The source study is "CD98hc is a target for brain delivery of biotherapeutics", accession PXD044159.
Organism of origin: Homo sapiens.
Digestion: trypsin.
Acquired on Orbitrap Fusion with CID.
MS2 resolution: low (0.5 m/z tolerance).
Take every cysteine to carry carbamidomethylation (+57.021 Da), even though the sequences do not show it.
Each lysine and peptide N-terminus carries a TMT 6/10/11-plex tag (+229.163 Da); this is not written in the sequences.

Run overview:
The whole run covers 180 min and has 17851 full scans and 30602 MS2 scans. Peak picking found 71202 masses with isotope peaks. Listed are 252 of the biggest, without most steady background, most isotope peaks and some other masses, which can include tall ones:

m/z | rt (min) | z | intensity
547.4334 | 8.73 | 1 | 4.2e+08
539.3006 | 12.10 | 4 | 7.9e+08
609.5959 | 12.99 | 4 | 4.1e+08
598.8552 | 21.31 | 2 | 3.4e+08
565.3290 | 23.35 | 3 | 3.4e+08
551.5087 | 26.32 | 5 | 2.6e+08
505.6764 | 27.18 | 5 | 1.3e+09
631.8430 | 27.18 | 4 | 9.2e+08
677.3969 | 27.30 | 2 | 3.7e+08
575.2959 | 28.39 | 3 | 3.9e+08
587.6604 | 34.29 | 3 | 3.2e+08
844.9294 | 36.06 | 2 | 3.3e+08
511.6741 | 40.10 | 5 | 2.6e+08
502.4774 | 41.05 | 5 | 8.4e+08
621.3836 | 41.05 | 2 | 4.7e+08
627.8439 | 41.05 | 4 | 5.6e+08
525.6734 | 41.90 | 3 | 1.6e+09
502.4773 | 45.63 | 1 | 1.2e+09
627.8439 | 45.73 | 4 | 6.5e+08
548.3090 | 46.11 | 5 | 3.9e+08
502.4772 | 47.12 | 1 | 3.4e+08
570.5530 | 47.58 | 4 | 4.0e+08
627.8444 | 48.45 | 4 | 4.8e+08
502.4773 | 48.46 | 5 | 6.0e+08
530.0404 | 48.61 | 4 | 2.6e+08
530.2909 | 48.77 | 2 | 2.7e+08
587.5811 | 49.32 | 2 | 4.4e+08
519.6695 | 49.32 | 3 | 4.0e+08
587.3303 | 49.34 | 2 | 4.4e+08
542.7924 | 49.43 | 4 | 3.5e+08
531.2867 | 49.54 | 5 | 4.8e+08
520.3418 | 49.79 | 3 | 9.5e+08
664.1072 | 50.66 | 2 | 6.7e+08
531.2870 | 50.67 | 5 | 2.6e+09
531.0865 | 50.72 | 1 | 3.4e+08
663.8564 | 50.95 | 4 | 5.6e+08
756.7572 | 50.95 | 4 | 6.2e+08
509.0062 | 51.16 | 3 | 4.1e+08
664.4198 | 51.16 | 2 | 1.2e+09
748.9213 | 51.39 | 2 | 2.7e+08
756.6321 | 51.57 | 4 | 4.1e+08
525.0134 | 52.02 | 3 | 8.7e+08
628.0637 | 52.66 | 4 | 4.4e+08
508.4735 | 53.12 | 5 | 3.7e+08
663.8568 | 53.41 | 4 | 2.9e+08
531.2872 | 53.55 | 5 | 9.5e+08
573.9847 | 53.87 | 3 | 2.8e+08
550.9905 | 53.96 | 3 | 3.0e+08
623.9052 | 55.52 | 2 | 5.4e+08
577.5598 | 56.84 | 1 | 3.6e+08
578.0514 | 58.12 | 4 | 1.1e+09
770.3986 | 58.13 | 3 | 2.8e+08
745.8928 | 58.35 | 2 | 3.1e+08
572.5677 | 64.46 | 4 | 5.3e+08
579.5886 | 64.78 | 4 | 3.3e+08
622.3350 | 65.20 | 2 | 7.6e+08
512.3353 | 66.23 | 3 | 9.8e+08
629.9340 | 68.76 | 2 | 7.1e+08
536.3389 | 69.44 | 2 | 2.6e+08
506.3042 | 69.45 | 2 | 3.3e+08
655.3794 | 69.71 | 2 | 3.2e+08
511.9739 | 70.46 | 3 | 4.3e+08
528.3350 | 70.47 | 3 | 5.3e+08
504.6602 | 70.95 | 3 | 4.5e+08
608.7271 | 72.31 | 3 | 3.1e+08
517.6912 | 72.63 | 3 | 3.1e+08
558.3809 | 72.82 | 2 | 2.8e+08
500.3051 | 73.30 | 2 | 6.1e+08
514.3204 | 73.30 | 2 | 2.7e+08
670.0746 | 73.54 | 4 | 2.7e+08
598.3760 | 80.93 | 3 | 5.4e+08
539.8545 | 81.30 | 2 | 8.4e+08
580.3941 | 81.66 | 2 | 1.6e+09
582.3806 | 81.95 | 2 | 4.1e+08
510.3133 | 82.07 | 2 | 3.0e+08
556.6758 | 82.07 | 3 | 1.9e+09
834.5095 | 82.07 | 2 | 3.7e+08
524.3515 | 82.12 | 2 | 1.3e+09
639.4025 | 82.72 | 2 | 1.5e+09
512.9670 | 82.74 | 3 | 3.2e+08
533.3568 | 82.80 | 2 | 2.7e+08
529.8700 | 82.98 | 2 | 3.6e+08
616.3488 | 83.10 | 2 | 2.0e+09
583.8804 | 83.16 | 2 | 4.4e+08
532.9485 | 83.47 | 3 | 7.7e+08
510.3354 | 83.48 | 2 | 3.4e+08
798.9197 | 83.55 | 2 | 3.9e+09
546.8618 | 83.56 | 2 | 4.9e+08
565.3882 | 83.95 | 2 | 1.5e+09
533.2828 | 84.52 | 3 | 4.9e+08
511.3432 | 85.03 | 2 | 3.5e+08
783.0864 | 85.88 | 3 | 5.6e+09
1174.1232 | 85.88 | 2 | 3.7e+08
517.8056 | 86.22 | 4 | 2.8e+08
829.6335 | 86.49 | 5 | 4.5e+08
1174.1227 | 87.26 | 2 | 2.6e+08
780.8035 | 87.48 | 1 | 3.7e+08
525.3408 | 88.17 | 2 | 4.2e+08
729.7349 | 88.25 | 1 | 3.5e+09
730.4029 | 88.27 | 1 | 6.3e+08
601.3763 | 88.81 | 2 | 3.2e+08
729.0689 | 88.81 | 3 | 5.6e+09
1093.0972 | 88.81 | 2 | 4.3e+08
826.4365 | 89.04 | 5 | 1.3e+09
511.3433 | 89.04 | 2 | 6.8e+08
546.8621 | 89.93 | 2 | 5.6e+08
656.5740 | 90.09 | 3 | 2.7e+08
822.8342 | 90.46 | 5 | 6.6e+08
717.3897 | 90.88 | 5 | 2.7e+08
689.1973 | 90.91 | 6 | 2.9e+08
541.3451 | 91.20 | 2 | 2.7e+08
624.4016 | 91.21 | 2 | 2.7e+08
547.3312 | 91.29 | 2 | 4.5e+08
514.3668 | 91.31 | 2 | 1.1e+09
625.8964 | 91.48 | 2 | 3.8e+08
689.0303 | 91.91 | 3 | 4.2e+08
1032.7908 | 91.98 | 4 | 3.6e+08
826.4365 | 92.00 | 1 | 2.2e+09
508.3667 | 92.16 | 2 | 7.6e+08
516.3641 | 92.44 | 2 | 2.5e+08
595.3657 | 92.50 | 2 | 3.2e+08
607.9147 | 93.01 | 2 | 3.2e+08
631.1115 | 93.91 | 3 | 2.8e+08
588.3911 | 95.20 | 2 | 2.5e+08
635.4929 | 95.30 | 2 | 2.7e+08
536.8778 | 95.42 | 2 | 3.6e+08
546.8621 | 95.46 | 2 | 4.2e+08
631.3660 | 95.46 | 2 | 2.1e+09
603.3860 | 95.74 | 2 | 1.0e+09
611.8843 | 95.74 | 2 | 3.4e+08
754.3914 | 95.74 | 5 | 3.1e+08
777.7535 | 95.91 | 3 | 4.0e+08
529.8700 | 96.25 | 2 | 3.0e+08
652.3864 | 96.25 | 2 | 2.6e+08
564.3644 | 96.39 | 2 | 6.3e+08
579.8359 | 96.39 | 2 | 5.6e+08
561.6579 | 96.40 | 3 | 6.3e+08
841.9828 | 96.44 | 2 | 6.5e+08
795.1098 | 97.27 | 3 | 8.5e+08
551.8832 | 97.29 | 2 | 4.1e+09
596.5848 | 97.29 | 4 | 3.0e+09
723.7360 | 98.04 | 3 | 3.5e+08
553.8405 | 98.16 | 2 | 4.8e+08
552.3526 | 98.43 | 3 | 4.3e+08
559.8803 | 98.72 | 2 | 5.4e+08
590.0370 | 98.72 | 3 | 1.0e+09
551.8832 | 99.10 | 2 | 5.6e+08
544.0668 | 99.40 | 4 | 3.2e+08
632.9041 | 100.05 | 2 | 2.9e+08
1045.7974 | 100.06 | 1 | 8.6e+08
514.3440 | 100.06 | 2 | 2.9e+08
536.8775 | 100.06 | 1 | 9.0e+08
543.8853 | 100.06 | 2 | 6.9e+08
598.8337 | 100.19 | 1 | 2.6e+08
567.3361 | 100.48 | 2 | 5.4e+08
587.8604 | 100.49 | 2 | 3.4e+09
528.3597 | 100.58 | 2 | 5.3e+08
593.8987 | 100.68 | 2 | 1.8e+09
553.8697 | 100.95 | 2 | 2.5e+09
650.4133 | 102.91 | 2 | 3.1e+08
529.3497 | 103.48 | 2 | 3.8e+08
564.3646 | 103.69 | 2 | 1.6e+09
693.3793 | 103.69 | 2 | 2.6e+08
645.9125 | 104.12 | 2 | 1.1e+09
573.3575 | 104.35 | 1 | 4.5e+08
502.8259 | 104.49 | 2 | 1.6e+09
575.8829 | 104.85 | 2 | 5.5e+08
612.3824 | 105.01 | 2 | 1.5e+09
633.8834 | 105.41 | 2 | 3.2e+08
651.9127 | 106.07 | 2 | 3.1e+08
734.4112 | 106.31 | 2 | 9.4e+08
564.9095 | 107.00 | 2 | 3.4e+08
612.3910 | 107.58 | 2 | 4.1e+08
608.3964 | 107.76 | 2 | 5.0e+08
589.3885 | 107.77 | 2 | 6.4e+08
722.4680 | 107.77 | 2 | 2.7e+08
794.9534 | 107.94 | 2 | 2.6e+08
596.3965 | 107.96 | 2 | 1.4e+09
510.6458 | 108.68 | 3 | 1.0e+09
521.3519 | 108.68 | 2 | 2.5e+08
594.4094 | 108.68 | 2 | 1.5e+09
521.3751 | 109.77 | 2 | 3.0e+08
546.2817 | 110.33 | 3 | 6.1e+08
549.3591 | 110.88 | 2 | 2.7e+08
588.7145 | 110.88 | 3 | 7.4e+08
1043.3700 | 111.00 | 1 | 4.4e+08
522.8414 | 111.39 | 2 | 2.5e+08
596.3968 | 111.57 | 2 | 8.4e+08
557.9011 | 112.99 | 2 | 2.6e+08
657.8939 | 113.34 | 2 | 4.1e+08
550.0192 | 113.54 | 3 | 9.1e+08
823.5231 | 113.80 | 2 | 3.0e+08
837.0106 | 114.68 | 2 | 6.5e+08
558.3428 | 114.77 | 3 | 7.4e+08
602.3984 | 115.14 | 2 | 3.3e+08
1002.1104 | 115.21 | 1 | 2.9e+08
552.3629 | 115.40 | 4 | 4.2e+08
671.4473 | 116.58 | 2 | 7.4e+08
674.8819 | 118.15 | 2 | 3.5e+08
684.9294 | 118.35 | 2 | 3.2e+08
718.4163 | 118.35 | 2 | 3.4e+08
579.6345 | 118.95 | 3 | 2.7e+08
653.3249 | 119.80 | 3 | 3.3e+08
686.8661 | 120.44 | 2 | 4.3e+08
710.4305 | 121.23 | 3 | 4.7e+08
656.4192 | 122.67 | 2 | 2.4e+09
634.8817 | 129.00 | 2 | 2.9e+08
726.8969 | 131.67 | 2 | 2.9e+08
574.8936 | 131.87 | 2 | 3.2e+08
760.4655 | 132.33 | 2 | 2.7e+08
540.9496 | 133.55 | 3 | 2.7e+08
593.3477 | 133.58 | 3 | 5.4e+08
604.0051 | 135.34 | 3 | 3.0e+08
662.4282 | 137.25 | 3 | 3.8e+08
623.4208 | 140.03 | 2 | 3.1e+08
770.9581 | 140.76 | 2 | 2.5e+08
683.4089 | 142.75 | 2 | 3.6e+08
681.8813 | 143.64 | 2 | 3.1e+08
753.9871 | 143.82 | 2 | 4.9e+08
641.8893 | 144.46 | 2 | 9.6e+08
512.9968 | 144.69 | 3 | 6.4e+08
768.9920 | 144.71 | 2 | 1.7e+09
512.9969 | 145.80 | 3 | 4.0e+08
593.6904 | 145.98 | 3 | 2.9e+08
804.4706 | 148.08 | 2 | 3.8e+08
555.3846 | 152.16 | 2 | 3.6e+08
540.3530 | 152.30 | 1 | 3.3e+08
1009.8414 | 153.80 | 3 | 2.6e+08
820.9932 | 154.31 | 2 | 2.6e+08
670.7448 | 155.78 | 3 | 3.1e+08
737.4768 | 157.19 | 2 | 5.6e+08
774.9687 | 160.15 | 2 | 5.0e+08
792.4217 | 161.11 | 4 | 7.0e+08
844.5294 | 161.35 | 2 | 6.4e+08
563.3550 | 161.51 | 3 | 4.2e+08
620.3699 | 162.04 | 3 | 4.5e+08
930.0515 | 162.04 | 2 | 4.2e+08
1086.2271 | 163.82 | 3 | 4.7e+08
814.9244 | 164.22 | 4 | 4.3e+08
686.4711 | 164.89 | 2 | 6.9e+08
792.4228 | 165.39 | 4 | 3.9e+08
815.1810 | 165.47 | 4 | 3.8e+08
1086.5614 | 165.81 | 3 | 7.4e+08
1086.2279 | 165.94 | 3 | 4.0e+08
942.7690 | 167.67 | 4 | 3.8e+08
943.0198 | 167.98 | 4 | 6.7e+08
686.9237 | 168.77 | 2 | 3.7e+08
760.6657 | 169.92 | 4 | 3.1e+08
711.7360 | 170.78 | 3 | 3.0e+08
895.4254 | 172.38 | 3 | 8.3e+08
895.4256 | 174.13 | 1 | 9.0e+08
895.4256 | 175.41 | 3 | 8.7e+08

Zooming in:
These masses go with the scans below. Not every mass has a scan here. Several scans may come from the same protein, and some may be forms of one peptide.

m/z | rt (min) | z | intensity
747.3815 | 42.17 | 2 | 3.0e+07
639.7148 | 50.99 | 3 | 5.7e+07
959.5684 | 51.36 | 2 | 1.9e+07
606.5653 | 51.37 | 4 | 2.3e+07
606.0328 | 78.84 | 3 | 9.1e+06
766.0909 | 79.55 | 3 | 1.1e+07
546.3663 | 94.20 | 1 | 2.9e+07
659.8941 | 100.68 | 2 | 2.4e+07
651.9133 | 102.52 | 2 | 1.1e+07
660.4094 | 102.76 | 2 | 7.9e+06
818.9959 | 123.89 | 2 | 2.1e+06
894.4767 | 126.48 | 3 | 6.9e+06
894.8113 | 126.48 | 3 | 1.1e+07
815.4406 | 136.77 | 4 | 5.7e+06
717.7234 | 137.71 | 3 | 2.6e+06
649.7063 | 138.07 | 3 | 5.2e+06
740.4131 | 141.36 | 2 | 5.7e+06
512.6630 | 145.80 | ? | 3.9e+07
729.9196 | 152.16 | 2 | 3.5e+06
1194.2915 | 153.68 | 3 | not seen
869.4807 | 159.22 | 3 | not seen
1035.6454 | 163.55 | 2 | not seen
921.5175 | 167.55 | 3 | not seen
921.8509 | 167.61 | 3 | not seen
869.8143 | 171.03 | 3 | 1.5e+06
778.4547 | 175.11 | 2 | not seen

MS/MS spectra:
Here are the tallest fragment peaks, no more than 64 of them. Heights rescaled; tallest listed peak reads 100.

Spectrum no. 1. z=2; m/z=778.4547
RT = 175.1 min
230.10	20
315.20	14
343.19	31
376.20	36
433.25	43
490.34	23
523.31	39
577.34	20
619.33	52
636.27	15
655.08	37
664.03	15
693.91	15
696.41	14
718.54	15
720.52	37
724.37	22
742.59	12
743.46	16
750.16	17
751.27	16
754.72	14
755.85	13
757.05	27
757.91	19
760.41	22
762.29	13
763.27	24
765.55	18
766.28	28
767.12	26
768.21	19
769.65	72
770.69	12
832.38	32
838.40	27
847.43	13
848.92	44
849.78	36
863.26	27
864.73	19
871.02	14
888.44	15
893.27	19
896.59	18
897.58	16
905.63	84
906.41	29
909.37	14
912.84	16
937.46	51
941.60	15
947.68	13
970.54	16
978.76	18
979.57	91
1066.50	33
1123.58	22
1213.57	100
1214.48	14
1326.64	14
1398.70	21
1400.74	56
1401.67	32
Suggested sequence: IFSFNVWGK, very high, 99%
Peak annotations: {"315.20": "a1", "343.19": "b1", "376.20": "y1", "433.25": "y2", "490.34": "b2 or y6^2", "577.34": "b3", "619.33": "y3", "696.41": "a4", "724.37": "b4", "769.65": "parent-18^2", "832.38": "y5", "838.40": "b5", "937.46": "b6", "979.57": "y6", "1066.50": "y7", "1123.58": "b7", "1213.57": "y8", "1214.48": "y8 M+1"}

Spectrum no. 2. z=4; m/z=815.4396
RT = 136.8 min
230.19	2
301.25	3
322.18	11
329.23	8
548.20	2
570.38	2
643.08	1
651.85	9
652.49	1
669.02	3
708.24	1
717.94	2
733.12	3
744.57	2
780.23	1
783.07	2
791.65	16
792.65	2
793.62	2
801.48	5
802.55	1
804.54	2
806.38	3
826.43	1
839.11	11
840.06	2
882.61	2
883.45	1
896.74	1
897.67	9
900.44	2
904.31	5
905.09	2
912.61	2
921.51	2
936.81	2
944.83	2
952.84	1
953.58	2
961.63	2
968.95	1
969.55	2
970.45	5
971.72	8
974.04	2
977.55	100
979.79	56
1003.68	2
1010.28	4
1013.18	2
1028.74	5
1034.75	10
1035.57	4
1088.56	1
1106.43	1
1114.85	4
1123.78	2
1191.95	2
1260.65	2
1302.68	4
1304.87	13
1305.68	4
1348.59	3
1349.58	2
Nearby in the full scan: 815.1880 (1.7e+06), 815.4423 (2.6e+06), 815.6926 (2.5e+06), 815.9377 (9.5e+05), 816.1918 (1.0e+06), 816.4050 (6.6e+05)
Suggested sequence: VPGSPTNLANRQPDFISFGLVGGRPEFR with an M+1 precursor, high, 90%
Peak annotations: {"301.25": "a1", "322.18": "y2", "329.23": "b1", "548.20": "y4", "669.02": "b11^2", "733.12": "b12^2", "791.65": "y14^2", "801.48": "y7-17", "802.55": "y7-17 M+1", "839.11": "b14^2", "897.67": "y16^2", "912.61": "b15^2", "961.63": "y17^2", "977.55": "y27^3 or b8-18", "979.79": "b26^3", "1003.68": "b17-18^2", "1028.74": "b27^3", "1114.85": "b19^2", "1304.87": "y12-17", "1305.68": "y12-17 M+1"}

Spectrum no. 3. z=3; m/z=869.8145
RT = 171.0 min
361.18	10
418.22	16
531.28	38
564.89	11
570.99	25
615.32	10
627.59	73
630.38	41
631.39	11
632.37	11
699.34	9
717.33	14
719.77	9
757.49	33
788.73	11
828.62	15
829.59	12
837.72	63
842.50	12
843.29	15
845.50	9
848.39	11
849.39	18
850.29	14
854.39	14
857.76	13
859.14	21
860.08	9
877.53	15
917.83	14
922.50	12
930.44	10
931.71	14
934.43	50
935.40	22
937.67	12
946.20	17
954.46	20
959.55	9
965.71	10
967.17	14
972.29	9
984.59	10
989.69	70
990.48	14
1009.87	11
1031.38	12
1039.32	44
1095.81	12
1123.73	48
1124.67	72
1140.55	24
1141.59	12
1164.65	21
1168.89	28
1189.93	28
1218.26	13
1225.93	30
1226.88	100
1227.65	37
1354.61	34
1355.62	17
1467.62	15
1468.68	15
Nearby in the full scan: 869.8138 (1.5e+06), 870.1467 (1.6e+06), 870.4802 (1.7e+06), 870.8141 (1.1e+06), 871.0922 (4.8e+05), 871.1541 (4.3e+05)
Suggested sequence: MGLVSCGPPPELPLAQVFGRPR, high, 90%
Peak annotations: {"361.18": "b1", "418.22": "b2", "531.28": "b3", "570.99": "y10^2", "615.32": "y5-17", "627.59": "y11^2", "630.38": "b4", "631.39": "b4 M+1", "632.37": "y5", "699.34": "b5-18", "717.33": "b5", "828.62": "y15-18^2", "837.72": "y15^2", "849.39": "a6", "877.53": "b6", "930.44": "y8", "934.43": "b7", "935.40": "b7 M+1", "946.20": "y17^2", "989.69": "y18^2", "1031.38": "b8", "1039.32": "y19^2", "1095.81": "y20^2", "1140.55": "y10", "1141.59": "y10 M+1", "1168.89": "b20^2", "1354.61": "b11", "1355.62": "b11 M+1", "1467.62": "b12", "1468.68": "b12 M+1"}

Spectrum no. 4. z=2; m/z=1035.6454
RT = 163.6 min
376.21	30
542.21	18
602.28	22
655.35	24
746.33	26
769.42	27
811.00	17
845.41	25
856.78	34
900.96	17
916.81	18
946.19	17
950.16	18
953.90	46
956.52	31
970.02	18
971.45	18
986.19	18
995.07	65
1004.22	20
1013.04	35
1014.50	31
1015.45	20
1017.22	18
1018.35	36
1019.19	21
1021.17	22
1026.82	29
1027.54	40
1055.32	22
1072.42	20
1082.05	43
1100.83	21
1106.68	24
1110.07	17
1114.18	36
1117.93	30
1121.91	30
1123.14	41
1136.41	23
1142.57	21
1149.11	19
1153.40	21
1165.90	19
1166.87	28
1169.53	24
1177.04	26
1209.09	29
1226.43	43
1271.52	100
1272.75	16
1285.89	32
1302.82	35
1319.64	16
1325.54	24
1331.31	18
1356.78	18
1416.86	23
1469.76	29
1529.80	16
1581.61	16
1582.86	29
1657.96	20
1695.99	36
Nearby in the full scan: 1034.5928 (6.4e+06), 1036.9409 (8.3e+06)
Suggested sequence: AIQLNSNSVQALLLK, low, 55%
Peak annotations: {"376.21": "y1", "542.21": "b3", "602.28": "y3", "655.35": "b4", "769.42": "b5", "1026.82": "parent-18^2", "1027.54": "parent-17^2", "1100.83": "y8"}

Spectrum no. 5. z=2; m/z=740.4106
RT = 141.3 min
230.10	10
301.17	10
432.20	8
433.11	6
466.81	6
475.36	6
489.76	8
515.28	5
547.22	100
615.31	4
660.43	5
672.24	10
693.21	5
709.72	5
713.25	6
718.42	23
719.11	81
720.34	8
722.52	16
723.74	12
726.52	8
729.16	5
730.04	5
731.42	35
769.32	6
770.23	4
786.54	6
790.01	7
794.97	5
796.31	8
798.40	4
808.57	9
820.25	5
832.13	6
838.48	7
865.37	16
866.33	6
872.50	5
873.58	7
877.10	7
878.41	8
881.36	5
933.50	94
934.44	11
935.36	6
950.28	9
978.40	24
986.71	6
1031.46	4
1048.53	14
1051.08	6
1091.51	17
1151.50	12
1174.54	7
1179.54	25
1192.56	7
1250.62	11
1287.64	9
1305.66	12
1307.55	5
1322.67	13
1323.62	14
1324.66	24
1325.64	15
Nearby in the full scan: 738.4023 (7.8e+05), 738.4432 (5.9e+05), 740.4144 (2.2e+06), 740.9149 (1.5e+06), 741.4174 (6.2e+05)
Suggested sequence: AMDFNGILTIR, very high, 99%
Peak annotations: {"301.17": "b1", "432.20": "b2", "547.22": "b3", "615.31": "y5", "672.24": "y6", "731.42": "parent-18^2", "769.32": "y7-17", "786.54": "y7", "865.37": "b6", "866.33": "b6 M+1", "933.50": "y8", "934.44": "y8 M+1", "978.40": "b7", "1031.46": "y9-17", "1048.53": "y9", "1091.51": "b8", "1174.54": "b9-18", "1179.54": "y10", "1192.56": "b9", "1287.64": "b10-18", "1305.66": "b10"}

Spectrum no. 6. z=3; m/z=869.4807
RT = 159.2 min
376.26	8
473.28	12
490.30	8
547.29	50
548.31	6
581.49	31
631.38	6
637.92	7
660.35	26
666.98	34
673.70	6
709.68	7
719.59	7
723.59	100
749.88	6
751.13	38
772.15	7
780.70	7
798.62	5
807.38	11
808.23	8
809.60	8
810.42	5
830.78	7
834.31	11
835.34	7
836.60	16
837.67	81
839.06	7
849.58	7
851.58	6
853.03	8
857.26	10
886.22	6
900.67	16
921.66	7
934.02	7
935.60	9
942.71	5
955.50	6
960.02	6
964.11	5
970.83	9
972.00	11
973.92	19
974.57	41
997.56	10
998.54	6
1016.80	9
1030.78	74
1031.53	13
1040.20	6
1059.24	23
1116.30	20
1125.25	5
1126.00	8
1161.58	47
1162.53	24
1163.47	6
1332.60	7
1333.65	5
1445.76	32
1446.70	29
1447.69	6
Suggested sequence: FLVHDSFWALPEQFLGNK, very high, 99%
Peak annotations: {"376.26": "y1", "473.28": "y2-17", "547.29": "y3", "548.31": "y3 M+1", "581.49": "y8^2", "631.38": "b8^2", "637.92": "y9^2", "660.35": "y4", "666.98": "b9^2", "723.59": "b10^2", "772.15": "b11^2", "807.38": "y5", "836.60": "b12^2", "900.67": "b13^2", "935.60": "y6", "973.92": "b14^2", "1030.78": "b15^2", "1059.24": "y16^2 or b16^2", "1116.30": "b17^2", "1161.58": "y8", "1162.53": "y8 M+1", "1332.60": "b9", "1333.65": "b9 M+1", "1445.76": "b10", "1446.70": "b10 M+1"}

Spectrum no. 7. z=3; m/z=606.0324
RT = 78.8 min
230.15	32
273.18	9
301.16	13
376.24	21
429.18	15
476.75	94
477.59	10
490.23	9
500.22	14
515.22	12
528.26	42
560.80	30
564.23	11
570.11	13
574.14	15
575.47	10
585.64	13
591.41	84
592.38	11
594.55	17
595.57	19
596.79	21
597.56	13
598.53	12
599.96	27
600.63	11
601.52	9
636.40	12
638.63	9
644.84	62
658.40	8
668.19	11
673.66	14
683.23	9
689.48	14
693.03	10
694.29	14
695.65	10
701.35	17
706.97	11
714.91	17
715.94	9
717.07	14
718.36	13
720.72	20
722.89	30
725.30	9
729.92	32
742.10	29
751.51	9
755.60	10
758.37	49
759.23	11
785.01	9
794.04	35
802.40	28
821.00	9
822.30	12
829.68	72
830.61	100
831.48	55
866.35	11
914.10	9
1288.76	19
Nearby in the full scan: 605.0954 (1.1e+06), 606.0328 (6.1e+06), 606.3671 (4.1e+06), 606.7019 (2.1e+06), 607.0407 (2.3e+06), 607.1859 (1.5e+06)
Suggested sequence: AAGVPSATITWRK, very high, 99%
Peak annotations: {"273.18": "a1", "301.16": "b1", "376.24": "y1", "429.18": "b3", "490.23": "b9-18^2", "515.22": "y2-17", "528.26": "b4", "596.79": "y8^2", "644.84": "y9^2", "694.29": "y10^2 or b6-18", "701.35": "y3-17", "718.36": "y3", "720.72": "b12^2", "722.89": "y11^2", "758.37": "y12^2", "802.40": "y4-17", "1288.76": "y9"}

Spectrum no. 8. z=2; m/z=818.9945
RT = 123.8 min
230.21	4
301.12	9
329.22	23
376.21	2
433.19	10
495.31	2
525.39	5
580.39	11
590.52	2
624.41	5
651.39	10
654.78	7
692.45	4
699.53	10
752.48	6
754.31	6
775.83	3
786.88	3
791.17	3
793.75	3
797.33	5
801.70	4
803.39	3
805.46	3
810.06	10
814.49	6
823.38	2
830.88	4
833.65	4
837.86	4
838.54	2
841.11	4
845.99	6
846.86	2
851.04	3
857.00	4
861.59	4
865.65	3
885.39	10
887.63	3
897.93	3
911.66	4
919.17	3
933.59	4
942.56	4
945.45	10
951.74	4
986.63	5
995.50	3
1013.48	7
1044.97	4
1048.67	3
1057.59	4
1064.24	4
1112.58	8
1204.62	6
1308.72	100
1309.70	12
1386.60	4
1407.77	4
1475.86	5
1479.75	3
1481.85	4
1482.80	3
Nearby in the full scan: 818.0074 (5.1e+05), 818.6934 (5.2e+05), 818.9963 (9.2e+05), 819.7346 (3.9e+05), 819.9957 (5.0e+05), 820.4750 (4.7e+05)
Suggested sequence: VPVVQAYAFGK, very high, 99%
Peak annotations: {"301.12": "a1", "329.22": "b1", "376.21": "y1", "433.19": "y2", "525.39": "b3", "580.39": "y3", "624.41": "b4", "651.39": "y4", "752.48": "b5", "797.33": "y5-17", "805.46": "b6-18", "810.06": "parent-18^2", "814.49": "y5", "823.38": "b6", "885.39": "y6", "986.63": "b7", "995.50": "y7-18", "1013.48": "y7", "1057.59": "b8", "1112.58": "y8", "1204.62": "b9", "1308.72": "y10", "1309.70": "y10 M+1"}

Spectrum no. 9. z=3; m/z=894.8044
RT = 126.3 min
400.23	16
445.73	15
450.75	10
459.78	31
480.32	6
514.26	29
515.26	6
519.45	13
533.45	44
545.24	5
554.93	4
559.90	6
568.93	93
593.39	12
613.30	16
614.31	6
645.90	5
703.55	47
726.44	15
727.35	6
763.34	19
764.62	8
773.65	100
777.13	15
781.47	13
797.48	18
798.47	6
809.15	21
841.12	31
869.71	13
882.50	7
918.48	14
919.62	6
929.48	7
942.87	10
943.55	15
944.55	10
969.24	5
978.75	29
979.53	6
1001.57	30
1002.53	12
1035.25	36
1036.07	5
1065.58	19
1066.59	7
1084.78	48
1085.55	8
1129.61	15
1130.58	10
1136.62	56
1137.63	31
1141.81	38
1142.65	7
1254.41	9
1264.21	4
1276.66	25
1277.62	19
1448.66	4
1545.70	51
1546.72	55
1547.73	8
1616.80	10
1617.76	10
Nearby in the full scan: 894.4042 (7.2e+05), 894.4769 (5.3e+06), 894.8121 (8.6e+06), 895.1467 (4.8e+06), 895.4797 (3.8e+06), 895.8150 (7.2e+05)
Suggested sequence: HLISTHFAPGDFQGFALVNPQR with an M+1 precursor, moderate, 80% or HLISTHFAPGDFQ[Deamidated]GFALVNPQR, very low, 10%
The 1 Da shift has two readings: isotope or deamidation.
Peak annotations for the leading candidate: {"400.23": "y3", "459.78": "b6^2", "480.32": "b2", "514.26": "y4", "515.26": "y4 M+1", "533.45": "b7^2", "568.93": "b8^2", "593.39": "b3", "613.30": "y5", "614.31": "y5 M+1", "645.90": "b10^2", "703.55": "b11^2", "726.44": "y6", "727.35": "y6 M+1", "764.62": "y14-18^2", "773.65": "y14^2", "777.13": "b12^2", "781.47": "b5", "797.48": "y7", "798.47": "y7 M+1", "809.15": "y15^2", "841.12": "b13^2", "869.71": "b14^2", "882.50": "y16^2", "918.48": "b6", "919.62": "b6 M+1", "942.87": "b15^2", "944.55": "y8", "978.75": "b16^2", "1001.57": "y9", "1002.53": "y9 M+1", "1035.25": "b17^2", "1065.58": "b7", "1066.59": "b7 M+1", "1084.78": "b18^2", "1129.61": "y10", "1130.58": "y10 M+1", "1136.62": "b8", "1137.63": "b8 M+1", "1141.81": "b19^2", "1254.41": "b21^2", "1276.66": "y11", "1277.62": "y11 M+1", "1448.66": "y13", "1545.70": "y14", "1546.72": "y14 M+1", "1616.80": "y15", "1617.76": "y15 M+1"}

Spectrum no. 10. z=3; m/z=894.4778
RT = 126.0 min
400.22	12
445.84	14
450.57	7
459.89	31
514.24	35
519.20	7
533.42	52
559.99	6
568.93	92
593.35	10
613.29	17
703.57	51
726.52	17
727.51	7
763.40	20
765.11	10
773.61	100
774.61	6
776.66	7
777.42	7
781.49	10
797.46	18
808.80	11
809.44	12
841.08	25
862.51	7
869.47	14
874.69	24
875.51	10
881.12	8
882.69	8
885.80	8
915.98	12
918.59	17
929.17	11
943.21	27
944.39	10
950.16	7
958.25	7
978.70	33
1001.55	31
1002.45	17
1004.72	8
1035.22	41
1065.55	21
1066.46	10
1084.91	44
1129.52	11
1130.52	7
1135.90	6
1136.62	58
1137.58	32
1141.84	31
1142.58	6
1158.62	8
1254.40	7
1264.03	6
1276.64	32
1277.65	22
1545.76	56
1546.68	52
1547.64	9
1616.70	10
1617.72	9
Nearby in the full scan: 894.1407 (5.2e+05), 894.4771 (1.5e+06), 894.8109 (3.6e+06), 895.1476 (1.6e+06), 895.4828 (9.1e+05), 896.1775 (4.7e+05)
Suggested sequence: HLISTHFAPGDFQGFALVNPQR, very high, 99%
Peak annotations: {"400.22": "y3", "459.89": "b6^2", "514.24": "y4", "533.42": "b7^2", "568.93": "b8^2", "593.35": "b3", "613.29": "y5", "703.57": "b11^2", "726.52": "y6", "727.51": "y6 M+1", "763.40": "b5-18", "773.61": "y14^2", "781.49": "b5", "797.46": "y7", "808.80": "y15^2", "841.08": "b13^2", "869.47": "b14^2", "882.69": "y16^2", "918.59": "b6", "943.21": "b15^2", "978.70": "b16^2", "1001.55": "y9", "1002.45": "y9 M+1", "1035.22": "b17^2", "1065.55": "b7", "1066.46": "b7 M+1", "1084.91": "b18^2", "1129.52": "y10", "1130.52": "y10 M+1", "1136.62": "b8", "1137.58": "b8 M+1", "1141.84": "b19^2", "1254.40": "b21^2", "1276.64": "y11", "1277.65": "y11 M+1", "1545.76": "y14", "1546.68": "y14 M+1", "1616.70": "y15", "1617.72": "y15 M+1"}

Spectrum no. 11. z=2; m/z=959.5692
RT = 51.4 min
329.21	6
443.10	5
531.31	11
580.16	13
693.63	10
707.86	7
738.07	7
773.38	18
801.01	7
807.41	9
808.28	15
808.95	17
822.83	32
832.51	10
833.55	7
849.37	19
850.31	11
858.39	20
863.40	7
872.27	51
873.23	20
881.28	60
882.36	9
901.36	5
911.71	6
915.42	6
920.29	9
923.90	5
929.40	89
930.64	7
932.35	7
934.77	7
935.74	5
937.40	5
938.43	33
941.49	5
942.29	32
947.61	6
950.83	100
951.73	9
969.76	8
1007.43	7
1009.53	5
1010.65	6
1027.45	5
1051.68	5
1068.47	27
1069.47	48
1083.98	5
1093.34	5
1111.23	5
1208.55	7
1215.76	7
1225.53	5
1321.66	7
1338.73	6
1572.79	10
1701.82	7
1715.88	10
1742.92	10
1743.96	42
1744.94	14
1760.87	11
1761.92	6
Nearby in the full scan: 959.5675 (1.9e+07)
Suggested sequence: VGGHLRPGIVQ[Deamidated]SGGVVR, high, 85% or VGGHLRPGIVQSGGVVR with an M+1 precursor, very low, 5%
The 1 Da shift has two readings: isotope or deamidation.
Peak annotations for the leading candidate: {"329.21": "b1", "443.10": "b3", "580.16": "b4", "773.38": "b14^2", "822.83": "b15^2", "832.51": "b6-17", "833.55": "b6-17 M+1", "849.37": "b6", "850.31": "b6 M+1", "872.27": "b16^2", "915.42": "y9", "929.40": "b7-17", "950.83": "parent-18^2", "1069.47": "y11", "1208.55": "y12-17", "1215.76": "b10", "1225.53": "y12", "1321.66": "y13-17", "1338.73": "y13", "1572.79": "y16-17", "1715.88": "a16", "1743.96": "b16", "1744.94": "b16 M+1"}

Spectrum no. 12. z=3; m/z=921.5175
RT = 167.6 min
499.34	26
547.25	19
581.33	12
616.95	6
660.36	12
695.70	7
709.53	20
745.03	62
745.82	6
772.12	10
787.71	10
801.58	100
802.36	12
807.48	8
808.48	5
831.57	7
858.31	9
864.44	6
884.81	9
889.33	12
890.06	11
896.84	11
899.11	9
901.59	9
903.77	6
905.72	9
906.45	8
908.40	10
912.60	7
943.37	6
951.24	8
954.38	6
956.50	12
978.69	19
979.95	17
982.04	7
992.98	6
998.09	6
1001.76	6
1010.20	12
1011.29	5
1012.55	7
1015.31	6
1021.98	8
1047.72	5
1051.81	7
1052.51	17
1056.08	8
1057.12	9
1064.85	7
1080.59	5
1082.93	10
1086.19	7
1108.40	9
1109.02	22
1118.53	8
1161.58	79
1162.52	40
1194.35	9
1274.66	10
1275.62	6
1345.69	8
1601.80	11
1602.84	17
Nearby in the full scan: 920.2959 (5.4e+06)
Compared with scan 6, the neutral mass is about 156.11 Da heavier. Recurring here: scan 6's y3, y4, y5, y8 and y8^2. Moved by the same mass, divided by the ion's charge: scan 6's b8^2 to 709.53 (b9^2 here), b9^2 to 745.03 (b10^2 here), b10 to 1601.80 (b11 here), b10^2 to 801.58 (b11^2 here), b13^2 to 978.69 (b14^2 here).
Suggested sequence: RFLVHDSFWALPEQFLGNK, high, 90%
Peak annotations: {"499.34": "b6^2", "547.25": "y3", "581.33": "y8^2", "660.36": "y4", "709.53": "b9^2", "745.03": "b10^2", "801.58": "b11^2", "807.48": "y5", "864.44": "b5-18", "978.69": "b14^2", "1052.51": "b15^2", "1109.02": "b16^2", "1161.58": "y8", "1162.52": "y8 M+1", "1194.35": "b18^2", "1274.66": "y9", "1275.62": "y9 M+1", "1345.69": "y10", "1601.80": "b11"}

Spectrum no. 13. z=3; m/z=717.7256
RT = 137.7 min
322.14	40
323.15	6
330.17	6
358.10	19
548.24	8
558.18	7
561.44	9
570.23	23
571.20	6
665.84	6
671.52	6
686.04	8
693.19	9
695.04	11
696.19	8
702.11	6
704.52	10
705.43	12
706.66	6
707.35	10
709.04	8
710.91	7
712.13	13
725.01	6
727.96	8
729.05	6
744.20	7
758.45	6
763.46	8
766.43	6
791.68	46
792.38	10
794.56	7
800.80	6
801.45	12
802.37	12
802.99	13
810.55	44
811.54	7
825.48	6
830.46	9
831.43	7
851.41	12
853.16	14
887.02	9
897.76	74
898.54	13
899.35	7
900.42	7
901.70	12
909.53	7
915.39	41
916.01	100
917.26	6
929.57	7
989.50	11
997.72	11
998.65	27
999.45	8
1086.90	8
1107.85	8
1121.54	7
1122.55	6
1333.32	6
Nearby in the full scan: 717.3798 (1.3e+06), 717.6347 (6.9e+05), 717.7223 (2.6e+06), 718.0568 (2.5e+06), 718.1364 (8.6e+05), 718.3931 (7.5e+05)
Suggested sequence: QPDFISFGLVGGRPEFR, very high, 99%
Peak annotations: {"322.14": "y2", "330.17": "a1", "358.10": "b1", "548.24": "y4", "561.44": "b8^2", "570.23": "b3", "571.20": "b3 M+1", "704.52": "y5", "709.04": "y13-18^2", "791.68": "y14^2", "801.45": "y7-17", "830.46": "b5", "851.41": "b14^2", "897.76": "y16^2", "915.39": "b15^2", "989.50": "b16^2", "1121.54": "b8"}

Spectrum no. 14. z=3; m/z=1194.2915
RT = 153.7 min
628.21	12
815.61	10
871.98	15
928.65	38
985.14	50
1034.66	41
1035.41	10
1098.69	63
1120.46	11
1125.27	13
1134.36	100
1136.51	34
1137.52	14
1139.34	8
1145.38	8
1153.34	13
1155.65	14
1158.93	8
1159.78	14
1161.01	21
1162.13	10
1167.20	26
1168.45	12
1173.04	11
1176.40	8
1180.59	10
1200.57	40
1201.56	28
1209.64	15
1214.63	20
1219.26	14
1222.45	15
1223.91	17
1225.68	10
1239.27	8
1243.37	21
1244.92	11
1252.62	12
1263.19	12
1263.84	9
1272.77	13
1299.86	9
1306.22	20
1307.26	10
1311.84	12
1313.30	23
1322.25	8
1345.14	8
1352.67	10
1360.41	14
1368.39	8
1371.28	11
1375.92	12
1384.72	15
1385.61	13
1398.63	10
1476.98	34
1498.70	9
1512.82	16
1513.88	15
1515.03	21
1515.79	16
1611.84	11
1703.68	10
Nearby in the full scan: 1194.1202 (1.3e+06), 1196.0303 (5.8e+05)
Suggested sequence: CTATNAAGTTQSHVLLLVQALPQISM[Oxidation]PQEVR with an M+1 precursor, moderate, 80%
Peak annotations: {"628.21": "y5", "815.61": "b14^2", "871.98": "b15^2", "928.65": "b16^2", "985.14": "b17^2", "1034.66": "b18^2", "1098.69": "b19^2", "1125.27": "b20-18^2", "1134.36": "b20^2", "1200.57": "y10", "1239.27": "b22^2", "1252.62": "y22^2", "1384.72": "y12", "1385.61": "y12 M+1", "1476.98": "b26^2", "1512.82": "y13", "1513.88": "y13 M+1", "1611.84": "y14", "1703.68": "b30^2"}

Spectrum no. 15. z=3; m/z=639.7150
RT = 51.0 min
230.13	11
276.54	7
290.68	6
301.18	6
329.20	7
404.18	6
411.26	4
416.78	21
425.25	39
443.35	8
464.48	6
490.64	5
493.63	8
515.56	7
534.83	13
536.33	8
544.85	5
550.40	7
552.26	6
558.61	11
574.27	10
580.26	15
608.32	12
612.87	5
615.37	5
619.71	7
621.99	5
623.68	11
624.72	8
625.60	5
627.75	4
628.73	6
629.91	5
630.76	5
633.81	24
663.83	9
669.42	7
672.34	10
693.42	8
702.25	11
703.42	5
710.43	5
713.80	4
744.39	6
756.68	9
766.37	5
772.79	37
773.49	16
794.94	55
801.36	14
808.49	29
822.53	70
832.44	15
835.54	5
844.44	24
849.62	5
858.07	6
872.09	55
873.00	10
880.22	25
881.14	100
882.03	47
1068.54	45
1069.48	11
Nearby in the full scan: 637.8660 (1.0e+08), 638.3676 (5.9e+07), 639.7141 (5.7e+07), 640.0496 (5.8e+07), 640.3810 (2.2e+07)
Relative to scan 11, this peptide measures about 1.00 Da lighter. Shared peaks include that scan's b1, b3, b4, b15^2 and b16^2.
Suggested sequence: VGGHLRPGIVQSGGVVR, very high, 99%
Peak annotations: {"290.68": "b4^2", "301.18": "a1", "329.20": "b1", "425.25": "b6^2 or b3-18", "443.35": "b3", "534.83": "y11^2", "552.26": "a4", "558.61": "b9^2", "574.27": "y6", "580.26": "b4", "608.32": "b10^2", "612.87": "y12^2", "633.81": "parent-18^3", "663.83": "b11-17^2 or b11-18^2", "669.42": "y13^2", "672.34": "b11^2", "693.42": "b5", "702.25": "y7", "703.42": "y7 M+1", "744.39": "b13^2", "766.37": "y15^2", "772.79": "b14^2", "794.94": "y16^2", "801.36": "y8", "822.53": "b15^2", "832.44": "b6-17", "872.09": "b16^2", "1068.54": "y11", "1069.48": "y11 M+1"}

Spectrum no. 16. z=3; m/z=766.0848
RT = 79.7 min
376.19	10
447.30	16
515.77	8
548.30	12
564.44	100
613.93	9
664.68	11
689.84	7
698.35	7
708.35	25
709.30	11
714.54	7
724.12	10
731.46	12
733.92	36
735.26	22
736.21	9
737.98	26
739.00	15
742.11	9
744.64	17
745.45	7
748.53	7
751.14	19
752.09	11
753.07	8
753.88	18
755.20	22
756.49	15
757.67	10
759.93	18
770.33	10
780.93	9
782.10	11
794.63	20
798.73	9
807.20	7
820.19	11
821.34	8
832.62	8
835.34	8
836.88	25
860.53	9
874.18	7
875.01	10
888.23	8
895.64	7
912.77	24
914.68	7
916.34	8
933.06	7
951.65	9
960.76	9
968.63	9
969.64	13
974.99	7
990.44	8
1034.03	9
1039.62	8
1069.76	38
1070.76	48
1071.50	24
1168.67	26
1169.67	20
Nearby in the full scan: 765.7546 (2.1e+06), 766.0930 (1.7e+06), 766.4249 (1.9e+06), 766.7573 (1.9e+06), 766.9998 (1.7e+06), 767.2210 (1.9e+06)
Suggested sequence: SQSVRPGADVTFICTAK with an M+1 precursor, moderate, 65% or SQ[Deamidated]SVRPGADVTFICTAK, very low, 15%
The 1 Da shift has two readings: isotope or deamidation.
Peak annotations for the leading candidate: {"376.19": "y1", "447.30": "y2", "548.30": "y3", "564.44": "b9^2", "613.93": "b10^2", "664.68": "b11^2", "708.35": "y4", "709.30": "y4 M+1", "737.98": "b12^2", "755.20": "y12^2", "759.93": "parent-18^3", "794.63": "b13^2", "960.76": "b16^2", "968.63": "y6", "1069.76": "y7", "1168.67": "y8", "1169.67": "y8 M+1"}

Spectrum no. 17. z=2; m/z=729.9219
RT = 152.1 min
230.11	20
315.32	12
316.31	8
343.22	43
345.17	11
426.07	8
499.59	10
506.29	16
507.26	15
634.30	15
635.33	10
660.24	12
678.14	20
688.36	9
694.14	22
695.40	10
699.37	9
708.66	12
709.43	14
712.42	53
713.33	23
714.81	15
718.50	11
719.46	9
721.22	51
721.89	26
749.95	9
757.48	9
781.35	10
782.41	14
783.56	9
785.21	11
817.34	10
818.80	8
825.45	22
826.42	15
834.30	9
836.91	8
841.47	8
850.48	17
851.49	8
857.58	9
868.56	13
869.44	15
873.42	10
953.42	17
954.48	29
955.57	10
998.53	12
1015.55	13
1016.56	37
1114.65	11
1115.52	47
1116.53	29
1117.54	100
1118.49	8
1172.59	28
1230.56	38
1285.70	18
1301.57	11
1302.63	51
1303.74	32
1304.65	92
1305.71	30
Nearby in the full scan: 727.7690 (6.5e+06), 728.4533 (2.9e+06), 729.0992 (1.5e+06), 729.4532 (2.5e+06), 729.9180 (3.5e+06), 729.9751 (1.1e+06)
Suggested sequence: LYQFSFVGLR, very high, 99%
Peak annotations: {"343.22": "b1", "345.17": "y3", "506.29": "b2", "634.30": "b3", "721.22": "parent-18^2", "781.35": "b4", "825.45": "y7", "826.42": "y7 M+1", "850.48": "b5-18", "851.49": "b5-18 M+1", "868.56": "b5", "953.42": "y8", "998.53": "b6-17", "1015.55": "b6", "1114.65": "b7", "1116.53": "y9"}

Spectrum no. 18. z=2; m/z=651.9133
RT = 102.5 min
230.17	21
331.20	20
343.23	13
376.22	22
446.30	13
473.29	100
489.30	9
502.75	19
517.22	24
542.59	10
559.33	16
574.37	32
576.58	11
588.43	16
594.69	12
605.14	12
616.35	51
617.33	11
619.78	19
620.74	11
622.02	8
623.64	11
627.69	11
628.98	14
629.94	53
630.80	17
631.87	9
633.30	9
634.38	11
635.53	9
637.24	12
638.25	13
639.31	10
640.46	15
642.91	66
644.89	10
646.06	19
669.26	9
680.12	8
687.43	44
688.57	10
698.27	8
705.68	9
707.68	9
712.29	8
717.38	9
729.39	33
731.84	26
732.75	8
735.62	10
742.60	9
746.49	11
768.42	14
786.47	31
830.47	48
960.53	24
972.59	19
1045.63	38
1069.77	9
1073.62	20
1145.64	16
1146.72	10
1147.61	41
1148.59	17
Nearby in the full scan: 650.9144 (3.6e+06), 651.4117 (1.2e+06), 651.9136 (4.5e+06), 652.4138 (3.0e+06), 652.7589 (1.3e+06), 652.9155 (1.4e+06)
Suggested sequence: TWVLTPK, very high, 99%
Peak annotations: {"331.20": "b1", "376.22": "y1", "473.29": "y2", "489.30": "a2", "517.22": "b2", "574.37": "y3", "588.43": "a3", "616.35": "b3", "617.33": "b3 M+1", "642.91": "parent-18^2", "687.43": "y4", "688.57": "y4 M+1", "729.39": "b4", "786.47": "y5", "830.47": "b5", "972.59": "y6"}

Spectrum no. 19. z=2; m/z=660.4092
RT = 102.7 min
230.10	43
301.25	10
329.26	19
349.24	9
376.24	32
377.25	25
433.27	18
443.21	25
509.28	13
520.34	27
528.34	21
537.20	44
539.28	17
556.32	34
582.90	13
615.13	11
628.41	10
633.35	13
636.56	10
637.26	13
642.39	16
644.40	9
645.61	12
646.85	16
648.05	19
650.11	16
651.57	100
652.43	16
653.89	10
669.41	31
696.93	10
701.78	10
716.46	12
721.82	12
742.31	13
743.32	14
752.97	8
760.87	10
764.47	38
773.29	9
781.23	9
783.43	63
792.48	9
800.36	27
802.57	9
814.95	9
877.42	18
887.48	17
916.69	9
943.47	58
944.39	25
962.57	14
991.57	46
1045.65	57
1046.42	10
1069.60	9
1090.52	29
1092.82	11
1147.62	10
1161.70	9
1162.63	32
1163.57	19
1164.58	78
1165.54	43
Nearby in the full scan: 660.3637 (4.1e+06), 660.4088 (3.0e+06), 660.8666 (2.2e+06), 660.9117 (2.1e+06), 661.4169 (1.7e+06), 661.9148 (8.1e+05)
Suggested sequence: VNILMSGK, very high, 99%
Peak annotations: {"301.25": "a1", "329.26": "b1", "376.24": "y1", "433.27": "y2", "443.21": "b2", "520.34": "y3", "528.34": "a3", "539.28": "b3-17", "556.32": "b3", "633.35": "y4-18", "651.57": "parent-18^2", "669.41": "b4", "764.47": "y5", "783.43": "b5-17", "800.36": "b5", "877.42": "y6", "887.48": "b6", "991.57": "y7"}

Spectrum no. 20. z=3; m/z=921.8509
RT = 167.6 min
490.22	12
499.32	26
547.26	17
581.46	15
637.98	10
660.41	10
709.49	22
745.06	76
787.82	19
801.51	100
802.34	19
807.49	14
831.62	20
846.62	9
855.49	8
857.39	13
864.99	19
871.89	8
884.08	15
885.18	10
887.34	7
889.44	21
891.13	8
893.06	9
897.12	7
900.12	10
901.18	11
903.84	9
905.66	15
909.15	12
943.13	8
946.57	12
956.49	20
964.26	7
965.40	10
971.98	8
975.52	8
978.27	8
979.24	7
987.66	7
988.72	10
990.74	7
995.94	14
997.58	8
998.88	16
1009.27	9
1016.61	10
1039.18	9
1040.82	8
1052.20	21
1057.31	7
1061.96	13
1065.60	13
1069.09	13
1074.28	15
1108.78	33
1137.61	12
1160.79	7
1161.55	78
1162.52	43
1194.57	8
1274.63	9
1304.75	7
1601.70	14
Suggested sequence: RFLVHDSFWALPEQFLGNK with an M+1 precursor, very high, 98%
Peak annotations: {"490.22": "y2", "499.32": "b6^2", "547.26": "y3", "581.46": "y8^2", "637.98": "y9^2", "660.41": "y4", "709.49": "b9^2", "745.06": "b10^2", "801.51": "b11^2", "807.49": "y5", "978.27": "b14^2", "997.58": "b6", "1009.27": "y15^2", "1052.20": "b15^2", "1108.78": "b16^2", "1161.55": "y8", "1162.52": "y8 M+1", "1194.57": "b18^2", "1274.63": "y9", "1601.70": "b11"}

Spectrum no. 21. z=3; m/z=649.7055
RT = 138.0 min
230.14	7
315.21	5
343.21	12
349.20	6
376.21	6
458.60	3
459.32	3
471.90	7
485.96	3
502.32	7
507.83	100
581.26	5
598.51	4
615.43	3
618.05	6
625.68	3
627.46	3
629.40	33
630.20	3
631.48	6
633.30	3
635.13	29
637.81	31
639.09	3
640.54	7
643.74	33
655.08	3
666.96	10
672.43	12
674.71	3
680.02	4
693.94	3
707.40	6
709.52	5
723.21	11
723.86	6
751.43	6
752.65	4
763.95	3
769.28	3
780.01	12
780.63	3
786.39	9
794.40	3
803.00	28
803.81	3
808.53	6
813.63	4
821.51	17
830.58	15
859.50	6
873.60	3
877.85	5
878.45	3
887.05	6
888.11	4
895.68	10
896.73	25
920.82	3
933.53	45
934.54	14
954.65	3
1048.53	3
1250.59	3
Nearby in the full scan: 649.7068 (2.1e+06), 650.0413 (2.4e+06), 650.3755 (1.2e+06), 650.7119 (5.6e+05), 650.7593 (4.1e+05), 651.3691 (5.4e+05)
Compared with scan 5, the neutral mass is about 467.29 Da heavier. The peaks in common include scan 5's y5, y6, y7, y8 and y9.
Suggested sequence: LPTRAMDFNGILTIR, very high, 99%
Peak annotations: {"315.21": "a1", "343.21": "b1", "349.20": "b4^2", "502.32": "y4", "507.83": "b7^2", "615.43": "y5", "629.40": "b9-18^2", "643.74": "parent-18^3", "666.96": "b10^2", "672.43": "y6", "723.21": "b11^2", "751.43": "b5-17", "780.01": "b12^2", "786.39": "y7", "803.00": "y14^2", "821.51": "b13-18^2", "830.58": "b13^2", "887.05": "b14^2", "933.53": "y8", "934.54": "y8 M+1", "1048.53": "y9", "1250.59": "y11"}

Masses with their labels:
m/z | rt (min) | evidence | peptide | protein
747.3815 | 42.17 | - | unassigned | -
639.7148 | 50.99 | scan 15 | VGGHLRPGIVQSGGVVR | HSPG2
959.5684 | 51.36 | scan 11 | VGGHLRPGIVQ[Deamidated]SGGVVR | HSPG2
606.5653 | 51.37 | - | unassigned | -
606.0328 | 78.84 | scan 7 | AAGVPSATITWRK | HSPG2
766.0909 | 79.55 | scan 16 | SQSVRPGADVTFICTAK with an M+1 precursor (uncertain) | HSPG2, if the peptide is right
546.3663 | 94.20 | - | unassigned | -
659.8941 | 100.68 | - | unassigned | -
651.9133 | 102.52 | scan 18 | TWVLTPK | GABRG2
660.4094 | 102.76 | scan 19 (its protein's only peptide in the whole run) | VNILMSGK | S1PR3 (rests on one peptide)
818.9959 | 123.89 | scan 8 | VPVVQAYAFGK | NT5E
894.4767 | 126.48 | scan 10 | HLISTHFAPGDFQGFALVNPQR | HSPG2
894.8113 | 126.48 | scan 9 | HLISTHFAPGDFQGFALVNPQR with an M+1 precursor (uncertain) | HSPG2
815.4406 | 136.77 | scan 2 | VPGSPTNLANRQPDFISFGLVGGRPEFR with an M+1 precursor | HSPG2
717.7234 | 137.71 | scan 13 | QPDFISFGLVGGRPEFR | HSPG2
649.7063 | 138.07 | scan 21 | LPTRAMDFNGILTIR | HSPG2
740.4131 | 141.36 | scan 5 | AMDFNGILTIR | HSPG2
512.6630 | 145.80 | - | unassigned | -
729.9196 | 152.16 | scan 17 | LYQFSFVGLR | GABRG2
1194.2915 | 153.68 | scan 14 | CTATNAAGTTQSHVLLLVQALPQISM[Oxidation]PQEVR with an M+1 precursor (uncertain) | HSPG2, if the peptide is right
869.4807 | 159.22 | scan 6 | FLVHDSFWALPEQFLGNK | HSPG2
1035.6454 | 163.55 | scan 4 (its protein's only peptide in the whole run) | AIQLNSNSVQALLLK (uncertain) | ANAPC7, if the peptide is right (rests on one peptide)
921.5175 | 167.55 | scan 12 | RFLVHDSFWALPEQFLGNK | HSPG2
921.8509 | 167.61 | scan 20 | RFLVHDSFWALPEQFLGNK with an M+1 precursor | HSPG2
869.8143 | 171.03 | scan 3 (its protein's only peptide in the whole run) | MGLVSCGPPPELPLAQVFGRPR | BCAN (rests on one peptide)
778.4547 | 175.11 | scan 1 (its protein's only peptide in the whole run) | IFSFNVWGK | BCAP29 (rests on one peptide)

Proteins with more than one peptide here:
- Scans 2, 5, 6, 7, 9, 10, 11, 12, 13, 15, 20 and 21: 9 peptides of Basement membrane-specific heparan sulfate proteoglycan core protein (HSPG2, P98160). These scans cover residues 588-606, 1342-1363, 1814-1828, 1979-1991, 3525-3541 and 3709-3736 of its 4391 residues. Scans 14 and 16 may belong here too.
- Scans 17 and 18: 2 peptides of Gamma-aminobutyric acid receptor subunit gamma-2 (GABRG2, P18507). These scans cover residues 54-60 and 237-246 of its 475 residues.